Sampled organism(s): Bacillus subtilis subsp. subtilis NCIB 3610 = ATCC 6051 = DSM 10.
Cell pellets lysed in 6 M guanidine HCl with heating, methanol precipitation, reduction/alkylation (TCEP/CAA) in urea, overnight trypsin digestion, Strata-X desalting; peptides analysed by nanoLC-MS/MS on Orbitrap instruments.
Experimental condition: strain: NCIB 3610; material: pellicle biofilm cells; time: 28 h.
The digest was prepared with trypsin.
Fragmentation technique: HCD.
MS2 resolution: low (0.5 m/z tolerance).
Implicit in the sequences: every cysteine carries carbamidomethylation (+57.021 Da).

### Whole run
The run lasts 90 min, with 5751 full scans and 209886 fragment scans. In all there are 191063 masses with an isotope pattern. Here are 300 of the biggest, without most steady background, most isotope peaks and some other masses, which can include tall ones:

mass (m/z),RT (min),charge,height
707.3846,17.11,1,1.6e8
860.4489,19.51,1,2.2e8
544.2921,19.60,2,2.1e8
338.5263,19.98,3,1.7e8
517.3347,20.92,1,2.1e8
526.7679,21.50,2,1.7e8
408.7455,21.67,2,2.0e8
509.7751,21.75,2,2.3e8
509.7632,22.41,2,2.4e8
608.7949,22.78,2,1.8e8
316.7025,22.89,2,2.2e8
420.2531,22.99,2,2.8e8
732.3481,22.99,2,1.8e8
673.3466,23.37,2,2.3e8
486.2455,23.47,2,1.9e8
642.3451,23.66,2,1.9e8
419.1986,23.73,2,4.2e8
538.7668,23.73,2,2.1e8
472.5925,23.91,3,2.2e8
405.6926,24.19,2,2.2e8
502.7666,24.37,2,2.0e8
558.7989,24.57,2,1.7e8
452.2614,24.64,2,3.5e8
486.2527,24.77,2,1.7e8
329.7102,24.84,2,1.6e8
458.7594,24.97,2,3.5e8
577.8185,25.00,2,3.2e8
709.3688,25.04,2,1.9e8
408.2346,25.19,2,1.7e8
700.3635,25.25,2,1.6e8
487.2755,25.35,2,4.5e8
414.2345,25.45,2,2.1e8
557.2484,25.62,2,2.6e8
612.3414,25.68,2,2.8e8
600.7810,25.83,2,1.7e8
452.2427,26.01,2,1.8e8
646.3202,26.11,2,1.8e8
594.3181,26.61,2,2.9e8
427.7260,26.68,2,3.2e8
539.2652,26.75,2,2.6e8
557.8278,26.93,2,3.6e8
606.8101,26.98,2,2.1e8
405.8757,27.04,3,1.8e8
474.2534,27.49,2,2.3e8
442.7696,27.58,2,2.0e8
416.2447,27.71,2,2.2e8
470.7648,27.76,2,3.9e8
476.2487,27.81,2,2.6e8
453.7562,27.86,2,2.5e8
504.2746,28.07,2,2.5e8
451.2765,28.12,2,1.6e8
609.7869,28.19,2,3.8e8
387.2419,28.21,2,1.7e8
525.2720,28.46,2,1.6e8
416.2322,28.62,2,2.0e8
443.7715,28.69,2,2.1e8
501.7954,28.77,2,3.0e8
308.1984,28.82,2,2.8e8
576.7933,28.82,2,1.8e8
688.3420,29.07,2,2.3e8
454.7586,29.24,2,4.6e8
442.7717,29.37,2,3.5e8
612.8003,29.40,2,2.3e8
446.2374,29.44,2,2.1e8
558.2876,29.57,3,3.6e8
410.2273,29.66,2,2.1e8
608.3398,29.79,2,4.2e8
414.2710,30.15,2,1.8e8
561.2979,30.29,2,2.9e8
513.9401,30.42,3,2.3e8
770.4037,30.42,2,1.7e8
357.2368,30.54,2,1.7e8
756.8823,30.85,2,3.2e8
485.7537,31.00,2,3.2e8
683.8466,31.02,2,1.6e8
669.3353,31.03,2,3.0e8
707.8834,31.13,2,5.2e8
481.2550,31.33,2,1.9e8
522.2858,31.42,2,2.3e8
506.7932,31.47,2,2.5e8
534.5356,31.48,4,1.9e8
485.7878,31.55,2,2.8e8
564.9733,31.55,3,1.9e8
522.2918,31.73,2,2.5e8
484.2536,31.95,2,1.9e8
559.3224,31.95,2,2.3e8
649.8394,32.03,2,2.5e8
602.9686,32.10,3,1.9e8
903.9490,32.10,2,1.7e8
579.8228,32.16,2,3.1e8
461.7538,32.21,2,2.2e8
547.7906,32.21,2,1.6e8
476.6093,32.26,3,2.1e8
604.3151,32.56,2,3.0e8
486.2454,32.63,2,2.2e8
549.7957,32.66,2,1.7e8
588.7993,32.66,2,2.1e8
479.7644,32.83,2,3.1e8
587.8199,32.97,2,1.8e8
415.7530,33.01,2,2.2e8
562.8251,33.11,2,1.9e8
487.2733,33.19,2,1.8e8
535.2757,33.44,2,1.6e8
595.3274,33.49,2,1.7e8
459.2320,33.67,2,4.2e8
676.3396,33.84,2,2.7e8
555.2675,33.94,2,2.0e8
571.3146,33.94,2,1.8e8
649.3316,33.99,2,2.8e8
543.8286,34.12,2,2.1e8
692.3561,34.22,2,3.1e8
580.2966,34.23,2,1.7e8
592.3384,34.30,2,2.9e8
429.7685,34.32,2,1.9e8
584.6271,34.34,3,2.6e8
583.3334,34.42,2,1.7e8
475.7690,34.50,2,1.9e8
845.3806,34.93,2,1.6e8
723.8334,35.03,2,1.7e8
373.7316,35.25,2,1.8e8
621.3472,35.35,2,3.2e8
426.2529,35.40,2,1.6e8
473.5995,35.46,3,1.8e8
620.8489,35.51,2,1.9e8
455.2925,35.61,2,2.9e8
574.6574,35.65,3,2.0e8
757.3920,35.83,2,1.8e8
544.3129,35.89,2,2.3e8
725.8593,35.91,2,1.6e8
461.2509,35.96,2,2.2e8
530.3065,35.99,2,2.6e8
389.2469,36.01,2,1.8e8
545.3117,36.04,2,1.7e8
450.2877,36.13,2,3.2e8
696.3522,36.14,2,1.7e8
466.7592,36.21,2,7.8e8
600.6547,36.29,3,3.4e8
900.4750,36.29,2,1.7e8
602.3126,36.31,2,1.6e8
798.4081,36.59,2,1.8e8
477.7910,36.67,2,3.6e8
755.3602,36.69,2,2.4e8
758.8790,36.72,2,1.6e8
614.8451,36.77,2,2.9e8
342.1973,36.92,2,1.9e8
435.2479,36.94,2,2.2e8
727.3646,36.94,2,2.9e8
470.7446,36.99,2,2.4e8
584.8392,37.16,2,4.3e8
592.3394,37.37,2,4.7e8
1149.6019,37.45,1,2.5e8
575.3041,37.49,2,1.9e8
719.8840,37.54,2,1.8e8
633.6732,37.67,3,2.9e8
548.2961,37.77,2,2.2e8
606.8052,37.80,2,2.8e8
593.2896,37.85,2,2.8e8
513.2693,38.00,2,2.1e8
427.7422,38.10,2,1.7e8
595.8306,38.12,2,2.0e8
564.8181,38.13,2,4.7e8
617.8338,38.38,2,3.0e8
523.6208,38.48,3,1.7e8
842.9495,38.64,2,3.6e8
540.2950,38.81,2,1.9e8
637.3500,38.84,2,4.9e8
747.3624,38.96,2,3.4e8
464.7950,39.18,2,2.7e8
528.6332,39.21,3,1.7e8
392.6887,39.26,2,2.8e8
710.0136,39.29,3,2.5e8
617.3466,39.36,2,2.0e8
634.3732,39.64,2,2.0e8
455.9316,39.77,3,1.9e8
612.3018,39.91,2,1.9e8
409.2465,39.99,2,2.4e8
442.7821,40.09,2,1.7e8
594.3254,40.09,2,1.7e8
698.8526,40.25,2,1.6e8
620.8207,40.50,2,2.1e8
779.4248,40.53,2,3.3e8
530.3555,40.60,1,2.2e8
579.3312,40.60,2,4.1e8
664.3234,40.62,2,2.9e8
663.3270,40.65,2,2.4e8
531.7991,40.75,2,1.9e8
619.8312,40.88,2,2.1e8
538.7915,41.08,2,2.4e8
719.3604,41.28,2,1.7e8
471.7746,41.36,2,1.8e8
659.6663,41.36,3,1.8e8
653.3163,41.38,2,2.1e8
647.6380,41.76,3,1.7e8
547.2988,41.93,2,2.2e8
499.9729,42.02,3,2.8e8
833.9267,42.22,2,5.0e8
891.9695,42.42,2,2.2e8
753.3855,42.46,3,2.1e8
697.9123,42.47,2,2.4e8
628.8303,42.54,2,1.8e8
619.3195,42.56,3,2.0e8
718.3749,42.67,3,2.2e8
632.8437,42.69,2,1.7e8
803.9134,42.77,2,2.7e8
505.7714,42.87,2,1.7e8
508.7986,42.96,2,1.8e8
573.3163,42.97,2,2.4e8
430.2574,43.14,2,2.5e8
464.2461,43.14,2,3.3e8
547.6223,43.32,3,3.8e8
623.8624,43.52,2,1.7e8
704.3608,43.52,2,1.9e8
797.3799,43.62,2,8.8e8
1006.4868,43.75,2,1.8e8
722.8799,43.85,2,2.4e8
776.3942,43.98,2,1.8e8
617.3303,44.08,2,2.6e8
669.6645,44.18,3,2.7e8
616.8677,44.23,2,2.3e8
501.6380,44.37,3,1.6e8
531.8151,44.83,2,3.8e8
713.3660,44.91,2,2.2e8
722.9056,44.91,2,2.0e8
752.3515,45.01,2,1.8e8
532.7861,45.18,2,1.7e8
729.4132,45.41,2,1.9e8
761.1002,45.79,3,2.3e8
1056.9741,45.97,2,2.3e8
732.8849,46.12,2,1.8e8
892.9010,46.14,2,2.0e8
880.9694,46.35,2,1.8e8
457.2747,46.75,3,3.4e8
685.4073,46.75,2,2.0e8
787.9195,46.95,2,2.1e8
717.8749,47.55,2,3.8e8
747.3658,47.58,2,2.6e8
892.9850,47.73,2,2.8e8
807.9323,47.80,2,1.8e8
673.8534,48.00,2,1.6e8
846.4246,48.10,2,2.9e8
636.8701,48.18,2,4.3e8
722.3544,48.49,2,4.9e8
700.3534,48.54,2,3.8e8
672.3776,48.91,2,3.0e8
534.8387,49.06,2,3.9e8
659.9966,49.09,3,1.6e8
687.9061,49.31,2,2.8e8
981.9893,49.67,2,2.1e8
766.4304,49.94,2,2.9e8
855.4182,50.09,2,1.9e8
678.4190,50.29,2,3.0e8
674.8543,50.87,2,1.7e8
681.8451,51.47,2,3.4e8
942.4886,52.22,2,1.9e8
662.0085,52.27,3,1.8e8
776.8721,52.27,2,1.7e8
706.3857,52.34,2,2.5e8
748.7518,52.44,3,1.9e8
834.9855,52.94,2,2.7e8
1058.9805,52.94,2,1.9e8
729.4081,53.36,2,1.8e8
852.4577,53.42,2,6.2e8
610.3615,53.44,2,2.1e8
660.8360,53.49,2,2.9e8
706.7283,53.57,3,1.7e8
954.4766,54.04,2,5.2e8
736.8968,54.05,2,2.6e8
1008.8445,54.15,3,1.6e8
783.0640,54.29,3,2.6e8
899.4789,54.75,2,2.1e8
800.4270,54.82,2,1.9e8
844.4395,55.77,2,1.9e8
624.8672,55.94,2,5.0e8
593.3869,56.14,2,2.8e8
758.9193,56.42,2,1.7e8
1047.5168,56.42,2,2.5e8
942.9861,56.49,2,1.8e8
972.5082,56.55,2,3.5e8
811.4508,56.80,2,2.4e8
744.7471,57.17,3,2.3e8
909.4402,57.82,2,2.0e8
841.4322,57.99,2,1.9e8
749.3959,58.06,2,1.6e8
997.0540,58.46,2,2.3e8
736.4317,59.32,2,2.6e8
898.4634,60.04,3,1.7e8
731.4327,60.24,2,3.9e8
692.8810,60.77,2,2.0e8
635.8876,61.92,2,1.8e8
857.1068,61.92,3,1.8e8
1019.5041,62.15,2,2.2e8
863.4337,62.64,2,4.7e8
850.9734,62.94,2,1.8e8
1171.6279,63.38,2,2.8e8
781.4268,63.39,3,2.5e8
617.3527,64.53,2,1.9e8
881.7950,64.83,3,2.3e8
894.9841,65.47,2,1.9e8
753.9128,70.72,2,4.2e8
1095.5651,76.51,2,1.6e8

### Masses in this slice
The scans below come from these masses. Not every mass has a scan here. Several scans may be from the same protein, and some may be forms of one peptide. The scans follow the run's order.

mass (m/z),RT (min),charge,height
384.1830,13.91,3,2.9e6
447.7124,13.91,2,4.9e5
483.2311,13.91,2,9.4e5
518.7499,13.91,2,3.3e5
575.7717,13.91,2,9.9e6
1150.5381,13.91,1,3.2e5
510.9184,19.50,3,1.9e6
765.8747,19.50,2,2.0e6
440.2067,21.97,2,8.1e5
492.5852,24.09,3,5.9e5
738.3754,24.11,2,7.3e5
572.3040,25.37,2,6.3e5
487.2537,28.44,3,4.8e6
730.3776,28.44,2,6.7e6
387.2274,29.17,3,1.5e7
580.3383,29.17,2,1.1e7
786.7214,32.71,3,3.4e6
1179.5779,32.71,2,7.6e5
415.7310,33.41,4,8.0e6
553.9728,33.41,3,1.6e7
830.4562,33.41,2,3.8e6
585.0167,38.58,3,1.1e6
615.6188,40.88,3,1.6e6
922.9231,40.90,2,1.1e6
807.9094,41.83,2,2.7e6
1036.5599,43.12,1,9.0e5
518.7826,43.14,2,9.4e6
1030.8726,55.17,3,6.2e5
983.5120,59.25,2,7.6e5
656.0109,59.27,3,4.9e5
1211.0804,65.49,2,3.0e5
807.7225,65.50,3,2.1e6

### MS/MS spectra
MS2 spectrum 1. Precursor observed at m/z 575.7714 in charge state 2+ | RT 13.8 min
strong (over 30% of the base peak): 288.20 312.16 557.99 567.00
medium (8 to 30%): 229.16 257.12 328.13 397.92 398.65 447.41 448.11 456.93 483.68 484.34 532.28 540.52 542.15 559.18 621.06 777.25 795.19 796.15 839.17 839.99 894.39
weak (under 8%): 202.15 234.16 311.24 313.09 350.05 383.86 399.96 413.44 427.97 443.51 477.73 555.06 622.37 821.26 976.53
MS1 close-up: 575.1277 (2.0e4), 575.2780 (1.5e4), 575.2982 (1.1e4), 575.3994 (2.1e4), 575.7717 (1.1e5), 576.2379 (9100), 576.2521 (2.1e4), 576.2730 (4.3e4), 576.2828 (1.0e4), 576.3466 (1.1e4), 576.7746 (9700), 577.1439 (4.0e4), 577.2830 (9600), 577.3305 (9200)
Proposed sequence: GGAAVSSHGDHR
Posterior probability: 0.99
From: 3-phosphoshikimate 1-carboxyvinyltransferase (aroA, P20691)
Marked peaks:
312.16  y2
484.34  y4
621.06  y5
795.19  y7
398.65  y7 2+
894.39  y8
483.68  y9 2+
257.12  b4
839.17  b10
976.53  b11
777.25  y7-H2O
821.26  b10-H2O
229.16  a4
328.13  a5
567.00  precursor-H2O 2+
796.15  y7 M+1
839.99  b10 M+1

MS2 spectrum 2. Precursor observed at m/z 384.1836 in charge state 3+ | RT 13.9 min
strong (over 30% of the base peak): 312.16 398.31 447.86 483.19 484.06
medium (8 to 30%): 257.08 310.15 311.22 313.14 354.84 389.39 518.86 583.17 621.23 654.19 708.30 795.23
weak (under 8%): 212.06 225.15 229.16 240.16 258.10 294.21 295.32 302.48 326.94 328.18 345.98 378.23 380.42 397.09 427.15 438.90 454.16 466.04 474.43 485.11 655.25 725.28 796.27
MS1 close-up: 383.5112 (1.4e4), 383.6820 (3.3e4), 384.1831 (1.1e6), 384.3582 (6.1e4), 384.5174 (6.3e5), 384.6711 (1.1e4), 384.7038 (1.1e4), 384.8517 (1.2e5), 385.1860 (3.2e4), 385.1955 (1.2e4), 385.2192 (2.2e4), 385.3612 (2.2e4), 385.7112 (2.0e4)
The same neutral mass as scan 1, at another charge and at about the same time. Shared peaks include scan 1's b4, y2, y4, y5, y7, y7 2+ and y9 2+.
Proposed sequence: GGAAVSSHGDHR
Posterior probability: 0.99
From: 3-phosphoshikimate 1-carboxyvinyltransferase (aroA, P20691)
Marked peaks:
312.16  y2
427.15  y3
484.06  y4
621.23  y5
311.22  y5 2+
708.30  y6
354.84  y6 2+
795.23  y7
398.31  y7 2+
447.86  y8 2+
483.19  y9 2+
518.86  y10 2+
257.08  b4
294.21  y2-H2O
328.18  a5
485.11  y4 M+1
796.27  y7 M+1

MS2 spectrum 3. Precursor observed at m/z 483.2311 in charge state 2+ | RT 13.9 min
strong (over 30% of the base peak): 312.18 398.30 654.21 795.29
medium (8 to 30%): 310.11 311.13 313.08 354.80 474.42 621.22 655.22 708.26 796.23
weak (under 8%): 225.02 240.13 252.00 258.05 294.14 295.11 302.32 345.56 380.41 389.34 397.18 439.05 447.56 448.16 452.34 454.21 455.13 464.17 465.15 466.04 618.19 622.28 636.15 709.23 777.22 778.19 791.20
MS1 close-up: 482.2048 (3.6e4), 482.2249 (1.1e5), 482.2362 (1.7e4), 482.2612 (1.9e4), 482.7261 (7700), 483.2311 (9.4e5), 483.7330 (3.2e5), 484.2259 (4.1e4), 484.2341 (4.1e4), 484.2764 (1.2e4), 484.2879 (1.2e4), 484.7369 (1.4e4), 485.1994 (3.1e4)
Relative to scan 1, the neutral mass is about 185.08 Da lighter. The two peak together, so the shorter may have broken off the longer in the ion source. The peaks in common include scan 1's y2, y5, y7 and y7 2+. Moved by the same mass: scan 1's b10 to 654.21 (b7 here), b11 to 791.20 (b8 here).
Proposed sequence: AVSSHGDHR
Posterior probability: 0.99
From: 3-phosphoshikimate 1-carboxyvinyltransferase (aroA, P20691)
Marked peaks:
312.18  y2
621.22  y5
311.13  y5 2+
708.26  y6
354.80  y6 2+
795.29  y7
398.30  y7 2+
258.05  b3
654.21  b7
791.20  b8
294.14  y2-H2O
777.22  y7-H2O
240.13  b3-H2O
464.17  b5-H2O
636.15  b7-H2O
454.21  a5
474.42  precursor-H2O 2+
622.28  y5 M+1
655.22  b7 M+1
709.23  y6 M+1
796.23  y7 M+1

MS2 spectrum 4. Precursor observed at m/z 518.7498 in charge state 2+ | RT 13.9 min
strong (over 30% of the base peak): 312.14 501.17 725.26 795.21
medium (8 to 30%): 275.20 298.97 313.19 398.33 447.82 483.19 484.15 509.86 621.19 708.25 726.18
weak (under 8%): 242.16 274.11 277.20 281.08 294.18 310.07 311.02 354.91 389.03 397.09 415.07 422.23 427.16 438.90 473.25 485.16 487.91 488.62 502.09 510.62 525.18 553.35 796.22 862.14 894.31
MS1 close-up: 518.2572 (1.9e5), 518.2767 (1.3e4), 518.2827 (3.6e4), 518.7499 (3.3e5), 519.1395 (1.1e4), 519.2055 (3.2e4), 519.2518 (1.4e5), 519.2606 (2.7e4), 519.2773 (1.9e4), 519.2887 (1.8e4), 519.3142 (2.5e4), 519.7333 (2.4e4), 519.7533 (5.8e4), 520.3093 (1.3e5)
Compared with scan 3, the neutral mass is about 71.04 Da heavier. The two peak together, so the shorter may have broken off the longer in the ion source. Recurring here: that scan's y2, y5, y6, y7 and y7 2+. Shifted by that mass: that scan's b7 to 725.26 (b8 here).
Proposed sequence: AAVSSHGDHR
Posterior probability: 0.99
From: 3-phosphoshikimate 1-carboxyvinyltransferase (aroA, P20691)
Marked peaks:
312.14  y2
427.16  y3
484.15  y4
621.19  y5
708.25  y6
795.21  y7
398.33  y7 2+
894.31  y8
447.82  y8 2+
483.19  y9 2+
242.16  b3
553.35  b6
725.26  b8
294.18  y2-H2O
525.18  a6
509.86  precursor-H2O 2+
485.16  y4 M+1
726.18  b8 M+1
796.22  y7 M+1

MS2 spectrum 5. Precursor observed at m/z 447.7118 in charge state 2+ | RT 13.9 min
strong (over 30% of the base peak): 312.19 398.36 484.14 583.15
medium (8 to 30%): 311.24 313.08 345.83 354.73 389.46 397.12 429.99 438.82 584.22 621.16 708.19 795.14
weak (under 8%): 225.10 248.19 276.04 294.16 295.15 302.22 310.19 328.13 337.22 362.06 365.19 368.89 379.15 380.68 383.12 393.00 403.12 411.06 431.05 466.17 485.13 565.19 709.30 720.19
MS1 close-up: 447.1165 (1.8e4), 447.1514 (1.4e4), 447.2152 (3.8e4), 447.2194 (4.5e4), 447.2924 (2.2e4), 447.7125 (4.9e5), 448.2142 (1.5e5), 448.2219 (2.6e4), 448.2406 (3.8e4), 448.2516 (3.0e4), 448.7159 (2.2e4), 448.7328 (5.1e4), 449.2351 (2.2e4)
Against scan 3, this peptide measures about 71.04 Da lighter. The two peak together, so the shorter may have broken off the longer in the ion source. The peaks in common include scan 3's y2, y5, y5 2+, y6, y6 2+, y7 and y7 2+. Moved by the same mass: that scan's b7 to 583.15 (b6 here), b8 to 720.19 (b7 here).
Proposed sequence: VSSHGDHR
Posterior probability: 0.99
From: 3-phosphoshikimate 1-carboxyvinyltransferase (aroA, P20691)
Marked peaks:
312.19  y2
484.14  y4
621.16  y5
311.24  y5 2+
708.19  y6
354.73  y6 2+
795.14  y7
398.36  y7 2+
411.06  b4
583.15  b6
720.19  b7
466.17  y4-H2O
393.00  b4-H2O
565.19  b6-H2O
383.12  a4
438.82  precursor-H2O 2+
485.13  y4 M+1
584.22  b6 M+1
709.30  y6 M+1

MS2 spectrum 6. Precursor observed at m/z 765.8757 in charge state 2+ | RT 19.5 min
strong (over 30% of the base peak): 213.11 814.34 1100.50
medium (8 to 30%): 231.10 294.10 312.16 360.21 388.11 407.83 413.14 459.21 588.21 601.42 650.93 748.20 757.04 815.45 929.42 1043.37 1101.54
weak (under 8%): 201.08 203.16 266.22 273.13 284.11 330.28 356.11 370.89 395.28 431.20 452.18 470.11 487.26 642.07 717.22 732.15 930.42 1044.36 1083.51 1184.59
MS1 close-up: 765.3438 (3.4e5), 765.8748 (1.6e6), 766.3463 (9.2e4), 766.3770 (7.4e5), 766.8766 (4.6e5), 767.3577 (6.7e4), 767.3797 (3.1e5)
Proposed sequence: ETVTGNDPEEVGKR
Posterior probability: 0.99
From: Porphobilinogen deaminase (hemC, P16616)
Marked peaks:
360.21  y3
459.21  y4
588.21  y5
814.34  y7
407.83  y7 2+
929.42  y8
1043.37  y9
1100.50  y10
601.42  y11 2+
650.93  y12 2+
231.10  b2
330.28  b3
431.20  b4
1083.51  y10-NH3
1184.59  y11-NH3
213.11  b2-H2O
312.16  b3-H2O
413.14  b4-H2O
470.11  b5-H2O
203.16  a2
757.04  precursor-H2O 2+
815.45  y7 M+1
930.42  y8 M+1
1101.54  y10 M+1

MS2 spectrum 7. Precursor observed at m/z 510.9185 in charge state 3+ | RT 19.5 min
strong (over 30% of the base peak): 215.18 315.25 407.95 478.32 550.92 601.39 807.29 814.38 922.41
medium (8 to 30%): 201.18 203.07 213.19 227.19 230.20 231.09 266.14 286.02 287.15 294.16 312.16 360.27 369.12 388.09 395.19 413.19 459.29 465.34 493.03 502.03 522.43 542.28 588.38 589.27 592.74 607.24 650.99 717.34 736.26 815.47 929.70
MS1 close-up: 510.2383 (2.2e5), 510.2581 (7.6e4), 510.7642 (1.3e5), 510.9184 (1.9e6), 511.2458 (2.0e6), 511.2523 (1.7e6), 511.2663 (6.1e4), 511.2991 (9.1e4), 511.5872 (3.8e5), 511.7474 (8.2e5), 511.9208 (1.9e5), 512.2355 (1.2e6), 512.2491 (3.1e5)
The same neutral mass as scan 6, in a different charge state and at about the same time. Recurring here: scan 6's b2, y3, y4, y5, y11 2+ and y12 2+.
Proposed sequence: ETVTGNDPEEVGKR
Posterior probability: 0.99
From: Porphobilinogen deaminase (hemC, P16616)
Marked peaks:
360.27  y3
459.29  y4
230.20  y4 2+
588.38  y5
465.34  y8 2+
522.43  y9 2+
550.92  y10 2+
601.39  y11 2+
650.99  y12 2+
231.09  b2
213.19  b2-H2O
312.16  b3-H2O
413.19  b4-H2O
203.07  a2
407.95  y7 2+ or b8 2+
717.34  b7 or y6
814.38  b8 or y7

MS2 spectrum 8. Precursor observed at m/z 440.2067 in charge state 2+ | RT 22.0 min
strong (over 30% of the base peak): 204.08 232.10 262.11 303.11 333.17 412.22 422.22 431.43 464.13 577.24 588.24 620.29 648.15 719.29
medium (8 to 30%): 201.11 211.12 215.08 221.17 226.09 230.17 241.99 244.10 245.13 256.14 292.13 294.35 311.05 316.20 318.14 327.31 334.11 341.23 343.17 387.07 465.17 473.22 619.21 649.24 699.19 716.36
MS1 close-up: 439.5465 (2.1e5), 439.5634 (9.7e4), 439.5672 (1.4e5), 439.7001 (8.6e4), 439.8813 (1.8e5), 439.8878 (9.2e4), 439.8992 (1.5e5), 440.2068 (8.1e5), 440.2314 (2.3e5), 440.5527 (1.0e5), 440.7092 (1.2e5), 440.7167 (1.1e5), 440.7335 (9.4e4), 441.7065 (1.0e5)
Proposed sequence: CAALMADK
Posterior probability: 0.99
From: Porphobilinogen deaminase (hemC, P16616)
Marked peaks:
262.11  y2
333.17  y3
464.13  y4
577.24  y5
648.15  y6
719.29  y7
232.10  b2
303.11  b3
244.10  y2-H2O
204.08  a2
431.43  precursor-H2O 2+
465.17  y4 M+1
649.24  y6 M+1

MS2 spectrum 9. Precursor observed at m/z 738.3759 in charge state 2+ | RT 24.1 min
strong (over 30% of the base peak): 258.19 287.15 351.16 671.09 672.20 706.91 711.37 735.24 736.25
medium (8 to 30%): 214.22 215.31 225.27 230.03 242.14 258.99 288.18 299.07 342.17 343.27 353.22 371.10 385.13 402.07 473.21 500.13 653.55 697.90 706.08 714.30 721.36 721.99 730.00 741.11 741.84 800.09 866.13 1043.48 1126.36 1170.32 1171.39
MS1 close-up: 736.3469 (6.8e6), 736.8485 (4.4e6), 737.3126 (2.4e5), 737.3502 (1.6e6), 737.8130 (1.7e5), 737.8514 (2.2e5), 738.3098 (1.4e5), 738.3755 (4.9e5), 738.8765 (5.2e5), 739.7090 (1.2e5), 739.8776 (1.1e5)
Proposed sequence: KLGAEIEPTADGM[Oxidation]K
Posterior probability: 0.90
From: 3-phosphoshikimate 1-carboxyvinyltransferase (aroA, P20691)
Marked peaks:
351.16  y3
735.24  y7
242.14  b2
299.07  b3
741.11  b7
371.10  b7 2+
225.27  b2-NH3
353.22  b4-NH3
214.22  a2
342.17  a4

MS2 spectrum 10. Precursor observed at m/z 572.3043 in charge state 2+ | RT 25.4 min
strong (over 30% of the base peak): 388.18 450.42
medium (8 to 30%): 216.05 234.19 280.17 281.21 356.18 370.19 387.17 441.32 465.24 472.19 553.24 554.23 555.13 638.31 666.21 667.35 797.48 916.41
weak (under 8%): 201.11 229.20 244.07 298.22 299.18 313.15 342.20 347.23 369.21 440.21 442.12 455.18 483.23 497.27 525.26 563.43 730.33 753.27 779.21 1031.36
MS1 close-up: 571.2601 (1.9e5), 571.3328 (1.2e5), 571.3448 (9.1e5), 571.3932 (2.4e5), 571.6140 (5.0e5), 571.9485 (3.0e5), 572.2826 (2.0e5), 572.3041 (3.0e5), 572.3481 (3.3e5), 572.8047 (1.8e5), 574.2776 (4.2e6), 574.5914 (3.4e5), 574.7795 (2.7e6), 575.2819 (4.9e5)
Proposed sequence: EDPRDALISK
Posterior probability: 0.90
From: Porphobilinogen deaminase (hemC, P16616)
Marked peaks:
234.19  y2
347.23  y3
450.42  y8 2+
342.20  b3
797.48  b7
216.05  y2-H2O
441.32  y8-H2O 2+
666.21  b6-H2O
779.21  b7-H2O
563.43  precursor-H2O 2+

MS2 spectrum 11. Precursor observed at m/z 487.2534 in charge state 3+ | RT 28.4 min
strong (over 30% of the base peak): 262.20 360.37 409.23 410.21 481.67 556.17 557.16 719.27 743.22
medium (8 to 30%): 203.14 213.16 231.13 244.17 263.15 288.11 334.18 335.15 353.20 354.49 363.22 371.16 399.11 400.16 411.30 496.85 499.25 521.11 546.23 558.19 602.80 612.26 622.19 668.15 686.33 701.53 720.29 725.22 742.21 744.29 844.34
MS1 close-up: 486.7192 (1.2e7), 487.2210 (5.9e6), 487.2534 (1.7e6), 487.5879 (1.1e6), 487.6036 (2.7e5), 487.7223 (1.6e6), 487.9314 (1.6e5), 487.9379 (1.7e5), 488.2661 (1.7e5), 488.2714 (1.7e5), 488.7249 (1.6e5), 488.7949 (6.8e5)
Compared with scan 9, the neutral mass is about 16.00 Da lighter. The peaks in common include scan 9's b7 2+. Shifted by that mass: that scan's y3 to 335.15, y7 to 719.27.
Proposed sequence: KLGAEIEPTADGMK
Posterior probability: 0.99
From: 3-phosphoshikimate 1-carboxyvinyltransferase (aroA, P20691)
Marked peaks:
335.15  y3
521.11  y5
622.19  y6
719.27  y7
360.37  y7 2+
546.23  y10 2+
499.25  b5
612.26  b6
371.16  b7 2+
353.20  b4-NH3
496.85  b10-H2O 2+
720.29  y7 M+1

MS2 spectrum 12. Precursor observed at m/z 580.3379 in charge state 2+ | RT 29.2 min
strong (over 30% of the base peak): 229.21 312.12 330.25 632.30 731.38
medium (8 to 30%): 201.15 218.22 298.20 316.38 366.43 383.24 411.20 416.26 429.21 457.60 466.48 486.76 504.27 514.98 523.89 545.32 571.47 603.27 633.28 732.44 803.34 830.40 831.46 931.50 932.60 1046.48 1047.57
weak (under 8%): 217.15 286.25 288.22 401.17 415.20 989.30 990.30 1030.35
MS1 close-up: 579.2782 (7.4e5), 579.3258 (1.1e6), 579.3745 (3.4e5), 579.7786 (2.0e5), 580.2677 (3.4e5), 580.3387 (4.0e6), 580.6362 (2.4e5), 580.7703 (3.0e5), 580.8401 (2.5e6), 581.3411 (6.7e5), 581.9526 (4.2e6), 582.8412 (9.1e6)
Proposed sequence: IDTVVSELRK
Posterior probability: 0.99
From: 3-phosphoshikimate 1-carboxyvinyltransferase (aroA, P20691)
Marked peaks:
416.26  y3
545.32  y4
632.30  y5
731.38  y6
366.43  y6 2+
830.40  y7
931.50  y8
466.48  y8 2+
1046.48  y9
523.89  y9 2+
229.21  b2
330.25  b3
429.21  b4
286.25  y2-NH3
312.12  b3-H2O
411.20  b4-H2O
201.15  a2
401.17  a4
571.47  precursor-H2O 2+
633.28  y5 M+1
732.44  y6 M+1
831.46  y7 M+1
932.60  y8 M+1
1047.57  y9 M+1

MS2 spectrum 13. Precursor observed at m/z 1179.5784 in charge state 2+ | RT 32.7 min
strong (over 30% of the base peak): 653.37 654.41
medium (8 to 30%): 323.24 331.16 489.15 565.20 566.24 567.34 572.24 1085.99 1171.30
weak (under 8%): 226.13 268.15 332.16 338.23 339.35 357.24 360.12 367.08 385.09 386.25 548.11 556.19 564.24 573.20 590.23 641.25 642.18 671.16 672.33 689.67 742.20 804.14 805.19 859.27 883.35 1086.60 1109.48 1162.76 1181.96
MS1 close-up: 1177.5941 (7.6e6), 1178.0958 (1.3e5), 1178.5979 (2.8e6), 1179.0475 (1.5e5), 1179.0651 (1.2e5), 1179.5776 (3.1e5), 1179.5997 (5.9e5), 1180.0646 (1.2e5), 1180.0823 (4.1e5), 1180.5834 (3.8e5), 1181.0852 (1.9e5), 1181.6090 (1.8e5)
Proposed sequence: STPVYETVDQEVQNDPPKPSK
Posterior probability: 0.90
From: DNA binding segregation protein (alfB, S5DQ56)
Marked peaks:
331.16  y3
556.19  y5
653.37  y6
1109.48  y10
1085.99  y19 2+
385.09  b4
548.11  b5
268.15  b3-H2O
367.08  b4-H2O
859.27  b8-H2O
357.24  a4
654.41  y6 M+1

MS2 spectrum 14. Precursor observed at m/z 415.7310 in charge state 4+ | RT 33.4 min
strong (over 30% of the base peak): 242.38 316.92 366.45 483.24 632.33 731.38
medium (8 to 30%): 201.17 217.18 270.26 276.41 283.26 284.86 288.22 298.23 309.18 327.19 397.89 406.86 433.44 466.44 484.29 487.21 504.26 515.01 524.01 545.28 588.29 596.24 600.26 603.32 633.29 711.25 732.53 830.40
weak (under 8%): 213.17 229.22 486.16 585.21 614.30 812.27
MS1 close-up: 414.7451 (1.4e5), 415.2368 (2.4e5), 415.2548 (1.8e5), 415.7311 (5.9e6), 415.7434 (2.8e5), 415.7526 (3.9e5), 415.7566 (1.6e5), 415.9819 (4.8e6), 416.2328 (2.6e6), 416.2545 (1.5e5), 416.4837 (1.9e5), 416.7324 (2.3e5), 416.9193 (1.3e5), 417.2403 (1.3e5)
Relative to scan 12, the neutral mass is about 500.23 Da heavier. Shared peaks include that scan's y4, y5, y6, y6 2+, y8 2+ and y9 2+.
Proposed sequence: ETNRIDTVVSELRK
Posterior probability: 0.90
From: 3-phosphoshikimate 1-carboxyvinyltransferase (aroA, P20691)
Marked peaks:
545.28  y4
632.33  y5
731.38  y6
366.45  y6 2+
466.44  y8 2+
524.01  y9 2+
213.17  b2-H2O
327.19  b3-H2O
483.24  b4-H2O
596.24  b5-H2O
711.25  b6-H2O
316.92  a3 or y5 2+
406.86  b7-H2O 2+ or y7-H2O 2+
515.01  b9 2+ or y9-H2O 2+
830.40  b7 or y7
484.29  b4-H2O M+1
633.29  y5 M+1
732.53  y6 M+1

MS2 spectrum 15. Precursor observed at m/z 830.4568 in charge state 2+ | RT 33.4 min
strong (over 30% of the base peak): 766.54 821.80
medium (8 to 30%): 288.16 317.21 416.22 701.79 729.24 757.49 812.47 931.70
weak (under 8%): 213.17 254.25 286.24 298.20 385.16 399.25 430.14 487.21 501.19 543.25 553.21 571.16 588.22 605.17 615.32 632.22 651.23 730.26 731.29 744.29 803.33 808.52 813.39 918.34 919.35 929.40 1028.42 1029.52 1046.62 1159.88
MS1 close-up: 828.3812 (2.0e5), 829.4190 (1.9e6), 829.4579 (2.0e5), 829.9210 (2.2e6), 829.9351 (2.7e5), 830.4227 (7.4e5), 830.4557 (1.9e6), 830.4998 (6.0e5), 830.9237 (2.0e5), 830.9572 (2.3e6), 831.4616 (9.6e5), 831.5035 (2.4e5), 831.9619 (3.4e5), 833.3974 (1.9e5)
Relative to scan 12, the neutral mass is about 500.24 Da heavier. Recurring here: that scan's y3, y5, y6, y8 and y9. Moved by the same mass: that scan's b2 to 729.24 (b6 here), b4 to 929.40 (b8 here).
Proposed sequence: ETNRIDTVVSELRK
Posterior probability: 0.99
From: 3-phosphoshikimate 1-carboxyvinyltransferase (aroA, P20691)
Marked peaks:
416.22  y3
632.22  y5
731.29  y6
931.70  y8
1046.62  y9
501.19  b4
729.24  b6
929.40  b8
286.24  y2-NH3
399.25  y3-NH3
615.32  y5-NH3
213.17  b2-H2O
317.21  a3
812.47  y7-H2O or b7-H2O
821.80  precursor-H2O 2+
730.26  b6 M+1

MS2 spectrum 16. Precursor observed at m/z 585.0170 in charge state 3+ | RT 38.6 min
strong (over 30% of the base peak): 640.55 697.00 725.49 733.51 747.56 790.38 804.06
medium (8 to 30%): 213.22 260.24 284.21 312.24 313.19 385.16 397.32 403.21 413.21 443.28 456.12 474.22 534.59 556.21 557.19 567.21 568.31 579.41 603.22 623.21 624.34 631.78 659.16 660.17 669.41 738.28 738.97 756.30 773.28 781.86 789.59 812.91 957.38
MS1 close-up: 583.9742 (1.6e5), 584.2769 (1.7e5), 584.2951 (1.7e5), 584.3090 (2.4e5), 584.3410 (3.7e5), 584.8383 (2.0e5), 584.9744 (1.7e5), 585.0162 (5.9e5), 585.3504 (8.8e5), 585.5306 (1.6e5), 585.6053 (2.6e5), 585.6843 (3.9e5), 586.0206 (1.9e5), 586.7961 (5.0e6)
Proposed sequence: RSAQLLIERPDLTIK
Posterior probability: 0.99
From: Porphobilinogen deaminase (hemC, P16616)
Marked peaks:
260.24  y2
474.22  y4
443.28  b4
556.21  b5
669.41  b6
534.59  b9 2+
640.55  b11 2+
697.00  b12 2+
747.56  b13 2+
804.06  b14 2+
456.12  b8 2+ or y4-H2O
579.41  precursor-H2O 3+

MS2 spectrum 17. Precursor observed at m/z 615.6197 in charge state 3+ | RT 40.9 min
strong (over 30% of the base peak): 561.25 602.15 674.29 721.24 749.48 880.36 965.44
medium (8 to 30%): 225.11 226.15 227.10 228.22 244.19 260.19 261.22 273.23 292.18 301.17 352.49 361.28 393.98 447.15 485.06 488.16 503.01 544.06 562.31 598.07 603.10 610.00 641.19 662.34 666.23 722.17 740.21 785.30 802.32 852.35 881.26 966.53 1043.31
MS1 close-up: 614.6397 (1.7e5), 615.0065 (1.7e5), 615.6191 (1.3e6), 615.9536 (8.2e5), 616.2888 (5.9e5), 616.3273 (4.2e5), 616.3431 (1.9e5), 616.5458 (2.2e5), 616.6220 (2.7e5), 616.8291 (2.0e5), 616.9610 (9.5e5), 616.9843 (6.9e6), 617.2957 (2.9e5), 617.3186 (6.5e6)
Proposed sequence: SREDNFMYQINWNK
Posterior probability: 0.99
From: DNA binding segregation protein (alfB, S5DQ56)
Marked peaks:
261.22  y2
447.15  y3
561.25  y4
674.29  y5
802.32  y6
965.44  y7
244.19  b2
488.16  b4
602.15  b5
880.36  b7
1043.31  b8
227.10  b2-NH3
721.24  a6
562.31  y4 M+1
881.26  b7 M+1
966.53  y7 M+1

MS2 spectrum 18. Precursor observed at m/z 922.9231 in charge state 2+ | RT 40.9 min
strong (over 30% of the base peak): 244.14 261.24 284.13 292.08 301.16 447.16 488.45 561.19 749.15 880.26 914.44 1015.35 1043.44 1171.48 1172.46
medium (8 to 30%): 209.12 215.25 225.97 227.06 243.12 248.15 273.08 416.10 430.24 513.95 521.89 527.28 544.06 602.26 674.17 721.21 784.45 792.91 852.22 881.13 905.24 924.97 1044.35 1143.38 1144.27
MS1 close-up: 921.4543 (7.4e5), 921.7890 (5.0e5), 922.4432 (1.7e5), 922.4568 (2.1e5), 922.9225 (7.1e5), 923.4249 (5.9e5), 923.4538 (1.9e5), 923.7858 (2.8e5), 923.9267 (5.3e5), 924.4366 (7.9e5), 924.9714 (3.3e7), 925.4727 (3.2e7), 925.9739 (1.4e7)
The same neutral mass as scan 17, at another charge and at about the same time. Shared peaks include that scan's b4, b5, b7, b8, y2, y3, y4 and y5.
Proposed sequence: SREDNFMYQINWNK
Posterior probability: 0.99
From: DNA binding segregation protein (alfB, S5DQ56)
Marked peaks:
261.24  y2
447.16  y3
561.19  y4
674.17  y5
244.14  b2
488.45  b4
602.26  b5
749.15  b6
880.26  b7
1043.44  b8
1171.48  b9
243.12  y2-H2O
430.24  y3-NH3
784.45  y6-H2O
225.97  b2-H2O
227.06  b2-NH3
721.21  a6
881.13  b7 M+1
1044.35  b8 M+1
1172.46  b9 M+1

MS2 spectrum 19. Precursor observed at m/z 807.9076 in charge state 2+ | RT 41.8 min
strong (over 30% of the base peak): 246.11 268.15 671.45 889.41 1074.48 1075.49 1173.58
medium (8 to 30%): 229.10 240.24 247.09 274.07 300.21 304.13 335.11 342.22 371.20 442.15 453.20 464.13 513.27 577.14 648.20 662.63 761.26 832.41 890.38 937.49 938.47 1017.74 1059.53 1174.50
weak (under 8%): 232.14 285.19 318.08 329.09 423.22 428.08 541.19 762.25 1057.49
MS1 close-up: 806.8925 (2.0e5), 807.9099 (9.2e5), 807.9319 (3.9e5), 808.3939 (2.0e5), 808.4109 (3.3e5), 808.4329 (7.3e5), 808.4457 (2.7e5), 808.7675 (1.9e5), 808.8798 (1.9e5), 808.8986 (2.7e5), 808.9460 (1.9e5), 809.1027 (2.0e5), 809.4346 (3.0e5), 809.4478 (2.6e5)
Proposed sequence: CLPAVGQGALAIECR
Posterior probability: 0.99
From: Porphobilinogen deaminase (hemC, P16616)
Marked peaks:
335.11  y2
464.13  y3
577.14  y4
648.20  y5
761.26  y6
832.41  y7
889.41  y8
1074.48  y10
1173.58  y11
671.45  y13 2+
274.07  b2
371.20  b3
442.15  b4
541.19  b5
318.08  y2-NH3
1057.49  y10-NH3
246.11  a2
513.27  a5
762.25  y6 M+1
890.38  y8 M+1
1075.49  y10 M+1
1174.50  y11 M+1

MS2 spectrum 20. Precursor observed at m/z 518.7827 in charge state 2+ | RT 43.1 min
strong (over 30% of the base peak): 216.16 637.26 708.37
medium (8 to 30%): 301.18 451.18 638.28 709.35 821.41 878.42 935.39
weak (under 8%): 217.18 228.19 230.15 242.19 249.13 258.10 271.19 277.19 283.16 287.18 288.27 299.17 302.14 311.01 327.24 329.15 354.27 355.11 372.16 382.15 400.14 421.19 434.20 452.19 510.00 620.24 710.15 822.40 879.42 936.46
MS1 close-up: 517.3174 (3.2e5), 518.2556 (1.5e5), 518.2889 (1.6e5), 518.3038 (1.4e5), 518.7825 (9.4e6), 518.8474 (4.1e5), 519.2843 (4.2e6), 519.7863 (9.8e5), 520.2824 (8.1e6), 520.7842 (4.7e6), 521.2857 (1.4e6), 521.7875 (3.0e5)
Proposed sequence: TGGIAWYLR
Posterior probability: 0.99
From: DNA binding segregation protein (alfB, S5DQ56)
Marked peaks:
288.27  y2
451.18  y3
637.26  y4
708.37  y5
821.41  y6
878.42  y7
935.39  y8
216.16  b3
329.15  b4
400.14  b5
271.19  y2-NH3
434.20  y3-NH3
620.24  y4-NH3
382.15  b5-H2O
301.18  a4
372.16  a5
452.19  y3 M+1
638.28  y4 M+1
709.35  y5 M+1
822.40  y6 M+1
879.42  y7 M+1
936.46  y8 M+1

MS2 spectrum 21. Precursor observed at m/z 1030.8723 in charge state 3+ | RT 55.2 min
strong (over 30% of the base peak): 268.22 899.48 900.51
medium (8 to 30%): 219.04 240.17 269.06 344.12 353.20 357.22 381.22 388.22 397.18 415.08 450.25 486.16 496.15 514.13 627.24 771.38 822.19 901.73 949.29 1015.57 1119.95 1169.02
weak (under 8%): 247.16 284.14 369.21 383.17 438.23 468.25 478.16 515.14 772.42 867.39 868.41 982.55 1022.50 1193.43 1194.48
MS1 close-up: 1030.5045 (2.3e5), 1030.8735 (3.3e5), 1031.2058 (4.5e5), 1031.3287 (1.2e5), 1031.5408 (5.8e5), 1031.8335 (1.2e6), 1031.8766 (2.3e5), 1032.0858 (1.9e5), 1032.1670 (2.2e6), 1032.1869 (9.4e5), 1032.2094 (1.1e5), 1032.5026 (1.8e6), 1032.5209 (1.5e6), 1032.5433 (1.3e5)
Proposed sequence: DMPAVLPEGLVIGCIPEREDPRDALISK
Posterior probability: 0.90
From: Porphobilinogen deaminase (hemC, P16616)
Marked peaks:
899.48  y8
450.25  y8 2+
1119.95  y20 2+
822.19  y22 3+
247.16  b2
344.12  b3
415.08  b4
514.13  b5
627.24  b6
397.18  b4-H2O
496.15  b5-H2O
219.04  a2
486.16  a5
515.14  b5 M+1
900.51  y8 M+1

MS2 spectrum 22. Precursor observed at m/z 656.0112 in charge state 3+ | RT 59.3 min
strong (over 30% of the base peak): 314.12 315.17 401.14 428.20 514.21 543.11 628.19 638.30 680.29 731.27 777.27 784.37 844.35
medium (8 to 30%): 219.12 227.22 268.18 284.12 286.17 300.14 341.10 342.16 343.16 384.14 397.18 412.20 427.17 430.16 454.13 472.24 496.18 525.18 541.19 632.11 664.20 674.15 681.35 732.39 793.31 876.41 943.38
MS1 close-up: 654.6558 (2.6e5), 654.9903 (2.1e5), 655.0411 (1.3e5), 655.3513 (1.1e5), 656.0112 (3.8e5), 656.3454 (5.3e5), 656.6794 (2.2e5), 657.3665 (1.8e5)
Proposed sequence: DMPAVLPEGLVIGCIPER
Posterior probability: 0.90
From: Porphobilinogen deaminase (hemC, P16616)
Marked peaks:
401.14  y3
674.15  y5
731.27  y6
844.35  y7
943.38  y8
472.24  y8 2+
314.12  b6 2+
427.17  b8 2+
286.17  y2-H2O
384.14  y3-NH3
397.18  b4-H2O
496.18  b5-H2O or y4-H2O
514.21  y4 or b5
732.39  y6 M+1

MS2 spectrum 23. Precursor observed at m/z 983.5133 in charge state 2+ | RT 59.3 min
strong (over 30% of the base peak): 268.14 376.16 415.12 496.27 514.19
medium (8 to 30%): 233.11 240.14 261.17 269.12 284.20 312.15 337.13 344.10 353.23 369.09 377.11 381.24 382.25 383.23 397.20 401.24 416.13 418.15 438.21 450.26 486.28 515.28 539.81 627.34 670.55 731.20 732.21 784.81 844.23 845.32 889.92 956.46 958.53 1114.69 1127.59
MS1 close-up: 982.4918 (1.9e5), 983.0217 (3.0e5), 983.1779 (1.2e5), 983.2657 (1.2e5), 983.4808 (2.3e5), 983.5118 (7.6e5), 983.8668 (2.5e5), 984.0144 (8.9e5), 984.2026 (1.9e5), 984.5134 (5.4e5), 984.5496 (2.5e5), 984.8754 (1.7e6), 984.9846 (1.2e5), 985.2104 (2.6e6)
The same neutral mass as scan 22, in a different charge state and at about the same time. The peaks in common include scan 22's y3, y6 and y7.
Proposed sequence: DMPAVLPEGLVIGCIPER
Posterior probability: 0.85
Alternatives: something else 0.15
From: Porphobilinogen deaminase (hemC, P16616)
Marked peaks:
401.24  y3
731.20  y6
844.23  y7
670.55  y12 2+
344.10  b3
415.12  b4
627.34  b6
383.23  y3-H2O
397.20  b4-H2O
486.28  a5
496.27  b5-H2O or y4-H2O
514.19  y4 or b5
416.13  b4 M+1

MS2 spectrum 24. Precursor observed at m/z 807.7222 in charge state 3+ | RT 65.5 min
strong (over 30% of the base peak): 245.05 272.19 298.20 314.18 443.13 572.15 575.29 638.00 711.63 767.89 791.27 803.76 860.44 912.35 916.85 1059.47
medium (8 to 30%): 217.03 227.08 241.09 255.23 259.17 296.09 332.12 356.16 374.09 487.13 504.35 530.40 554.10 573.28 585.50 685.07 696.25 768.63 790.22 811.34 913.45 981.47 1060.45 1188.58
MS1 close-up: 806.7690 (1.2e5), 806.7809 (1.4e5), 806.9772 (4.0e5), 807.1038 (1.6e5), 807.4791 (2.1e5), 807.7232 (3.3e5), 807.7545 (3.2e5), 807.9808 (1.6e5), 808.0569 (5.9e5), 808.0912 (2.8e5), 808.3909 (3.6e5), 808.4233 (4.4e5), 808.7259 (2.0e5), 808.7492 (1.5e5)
Proposed sequence: ESDEELLALFSQFTDEYTKR
Posterior probability: 0.99
From: Porphobilinogen deaminase (hemC, P16616)
Marked peaks:
696.25  y5
811.34  y6
912.35  y7
1059.47  y8
638.00  y10 2+
711.63  y11 2+
767.89  y12 2+
803.76  y13 2+
916.85  y15 2+
981.47  y16 2+
217.03  b2
332.12  b3
443.13  b4-H2O
572.15  b5-H2O
573.28  b5-H2O M+1
913.45  y7 M+1
1060.45  y8 M+1

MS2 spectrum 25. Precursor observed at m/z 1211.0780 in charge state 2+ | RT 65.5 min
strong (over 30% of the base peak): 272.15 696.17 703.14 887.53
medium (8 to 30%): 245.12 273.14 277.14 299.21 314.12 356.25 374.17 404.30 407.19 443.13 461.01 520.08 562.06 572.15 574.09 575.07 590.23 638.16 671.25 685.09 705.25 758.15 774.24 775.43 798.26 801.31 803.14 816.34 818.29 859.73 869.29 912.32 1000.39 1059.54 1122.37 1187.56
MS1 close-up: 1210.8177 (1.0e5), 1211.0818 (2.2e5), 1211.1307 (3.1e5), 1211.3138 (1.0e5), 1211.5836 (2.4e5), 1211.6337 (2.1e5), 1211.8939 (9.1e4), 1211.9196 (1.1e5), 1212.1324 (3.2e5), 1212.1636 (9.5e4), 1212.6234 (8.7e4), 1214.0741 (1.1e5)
The same neutral mass as scan 24, at another charge and at about the same time. The peaks in common include that scan's y5, y7 and y8.
Proposed sequence: ESDEELLALFSQFTDEYTKR
Posterior probability: 0.99
From: Porphobilinogen deaminase (hemC, P16616)
Marked peaks:
404.30  y3
696.17  y5
912.32  y7
1059.54  y8
1187.56  y9
461.01  b4
590.23  b5
703.14  b6
816.34  b7
887.53  b8
1000.39  b9
314.12  b3-H2O
443.13  b4-H2O
572.15  b5-H2O
685.09  b6-H2O
798.26  b7-H2O
869.29  b8-H2O
562.06  a5

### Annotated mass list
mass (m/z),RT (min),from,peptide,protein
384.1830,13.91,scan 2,GGAAVSSHGDHR,aroA
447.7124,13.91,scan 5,VSSHGDHR,aroA
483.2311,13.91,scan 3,AVSSHGDHR,aroA
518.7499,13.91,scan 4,AAVSSHGDHR,aroA
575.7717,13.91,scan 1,GGAAVSSHGDHR,aroA
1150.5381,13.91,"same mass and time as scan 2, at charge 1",GGAAVSSHGDHR,aroA
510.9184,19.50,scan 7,ETVTGNDPEEVGKR,hemC
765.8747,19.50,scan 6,ETVTGNDPEEVGKR,hemC
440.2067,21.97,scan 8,CAALMADK,hemC
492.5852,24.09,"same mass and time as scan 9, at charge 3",KLGAEIEPTADGM[Oxidation]K,aroA
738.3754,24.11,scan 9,KLGAEIEPTADGM[Oxidation]K,aroA
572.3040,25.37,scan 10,EDPRDALISK,hemC
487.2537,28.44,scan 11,KLGAEIEPTADGMK,aroA
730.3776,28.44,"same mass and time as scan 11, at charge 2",KLGAEIEPTADGMK,aroA
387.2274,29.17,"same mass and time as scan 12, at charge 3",IDTVVSELRK,aroA
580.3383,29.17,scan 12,IDTVVSELRK,aroA
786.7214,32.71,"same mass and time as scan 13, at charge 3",STPVYETVDQEVQNDPPKPSK,alfB
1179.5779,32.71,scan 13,STPVYETVDQEVQNDPPKPSK,alfB
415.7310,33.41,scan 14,ETNRIDTVVSELRK,aroA
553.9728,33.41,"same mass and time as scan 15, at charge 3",ETNRIDTVVSELRK,aroA
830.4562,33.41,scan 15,ETNRIDTVVSELRK,aroA
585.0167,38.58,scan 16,RSAQLLIERPDLTIK,hemC
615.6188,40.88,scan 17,SREDNFMYQINWNK,alfB
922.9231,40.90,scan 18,SREDNFMYQINWNK,alfB
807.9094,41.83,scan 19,CLPAVGQGALAIECR,hemC
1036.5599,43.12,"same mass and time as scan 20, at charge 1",TGGIAWYLR,alfB
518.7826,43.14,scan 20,TGGIAWYLR,alfB
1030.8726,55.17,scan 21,DMPAVLPEGLVIGCIPEREDPRDALISK,hemC
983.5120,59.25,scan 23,DMPAVLPEGLVIGCIPER,hemC
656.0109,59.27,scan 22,DMPAVLPEGLVIGCIPER,hemC
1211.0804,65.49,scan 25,ESDEELLALFSQFTDEYTKR,hemC
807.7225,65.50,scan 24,ESDEELLALFSQFTDEYTKR,hemC

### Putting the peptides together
- Scans 1, 2, 3, 4, 5, 9, 11, 12, 14 and 15: 7 peptides of 3-phosphoshikimate 1-carboxyvinyltransferase (aroA, P20691). These scans cover residues 340-366 and 375-386 of its 428 residues.
- Scans 6, 7, 8, 10, 16, 19, 21, 22, 23, 24 and 25: 8 peptides of Porphobilinogen deaminase (hemC, P16616). These scans cover residues 83-110, 131-145, 192-226 and 275-296 of its 314 residues.
- Scans 13, 17, 18 and 20: 3 peptides of DNA binding segregation protein (alfB, S5DQ56). These scans cover residues 2-15, 32-40 and 57-77 of its 93 residues.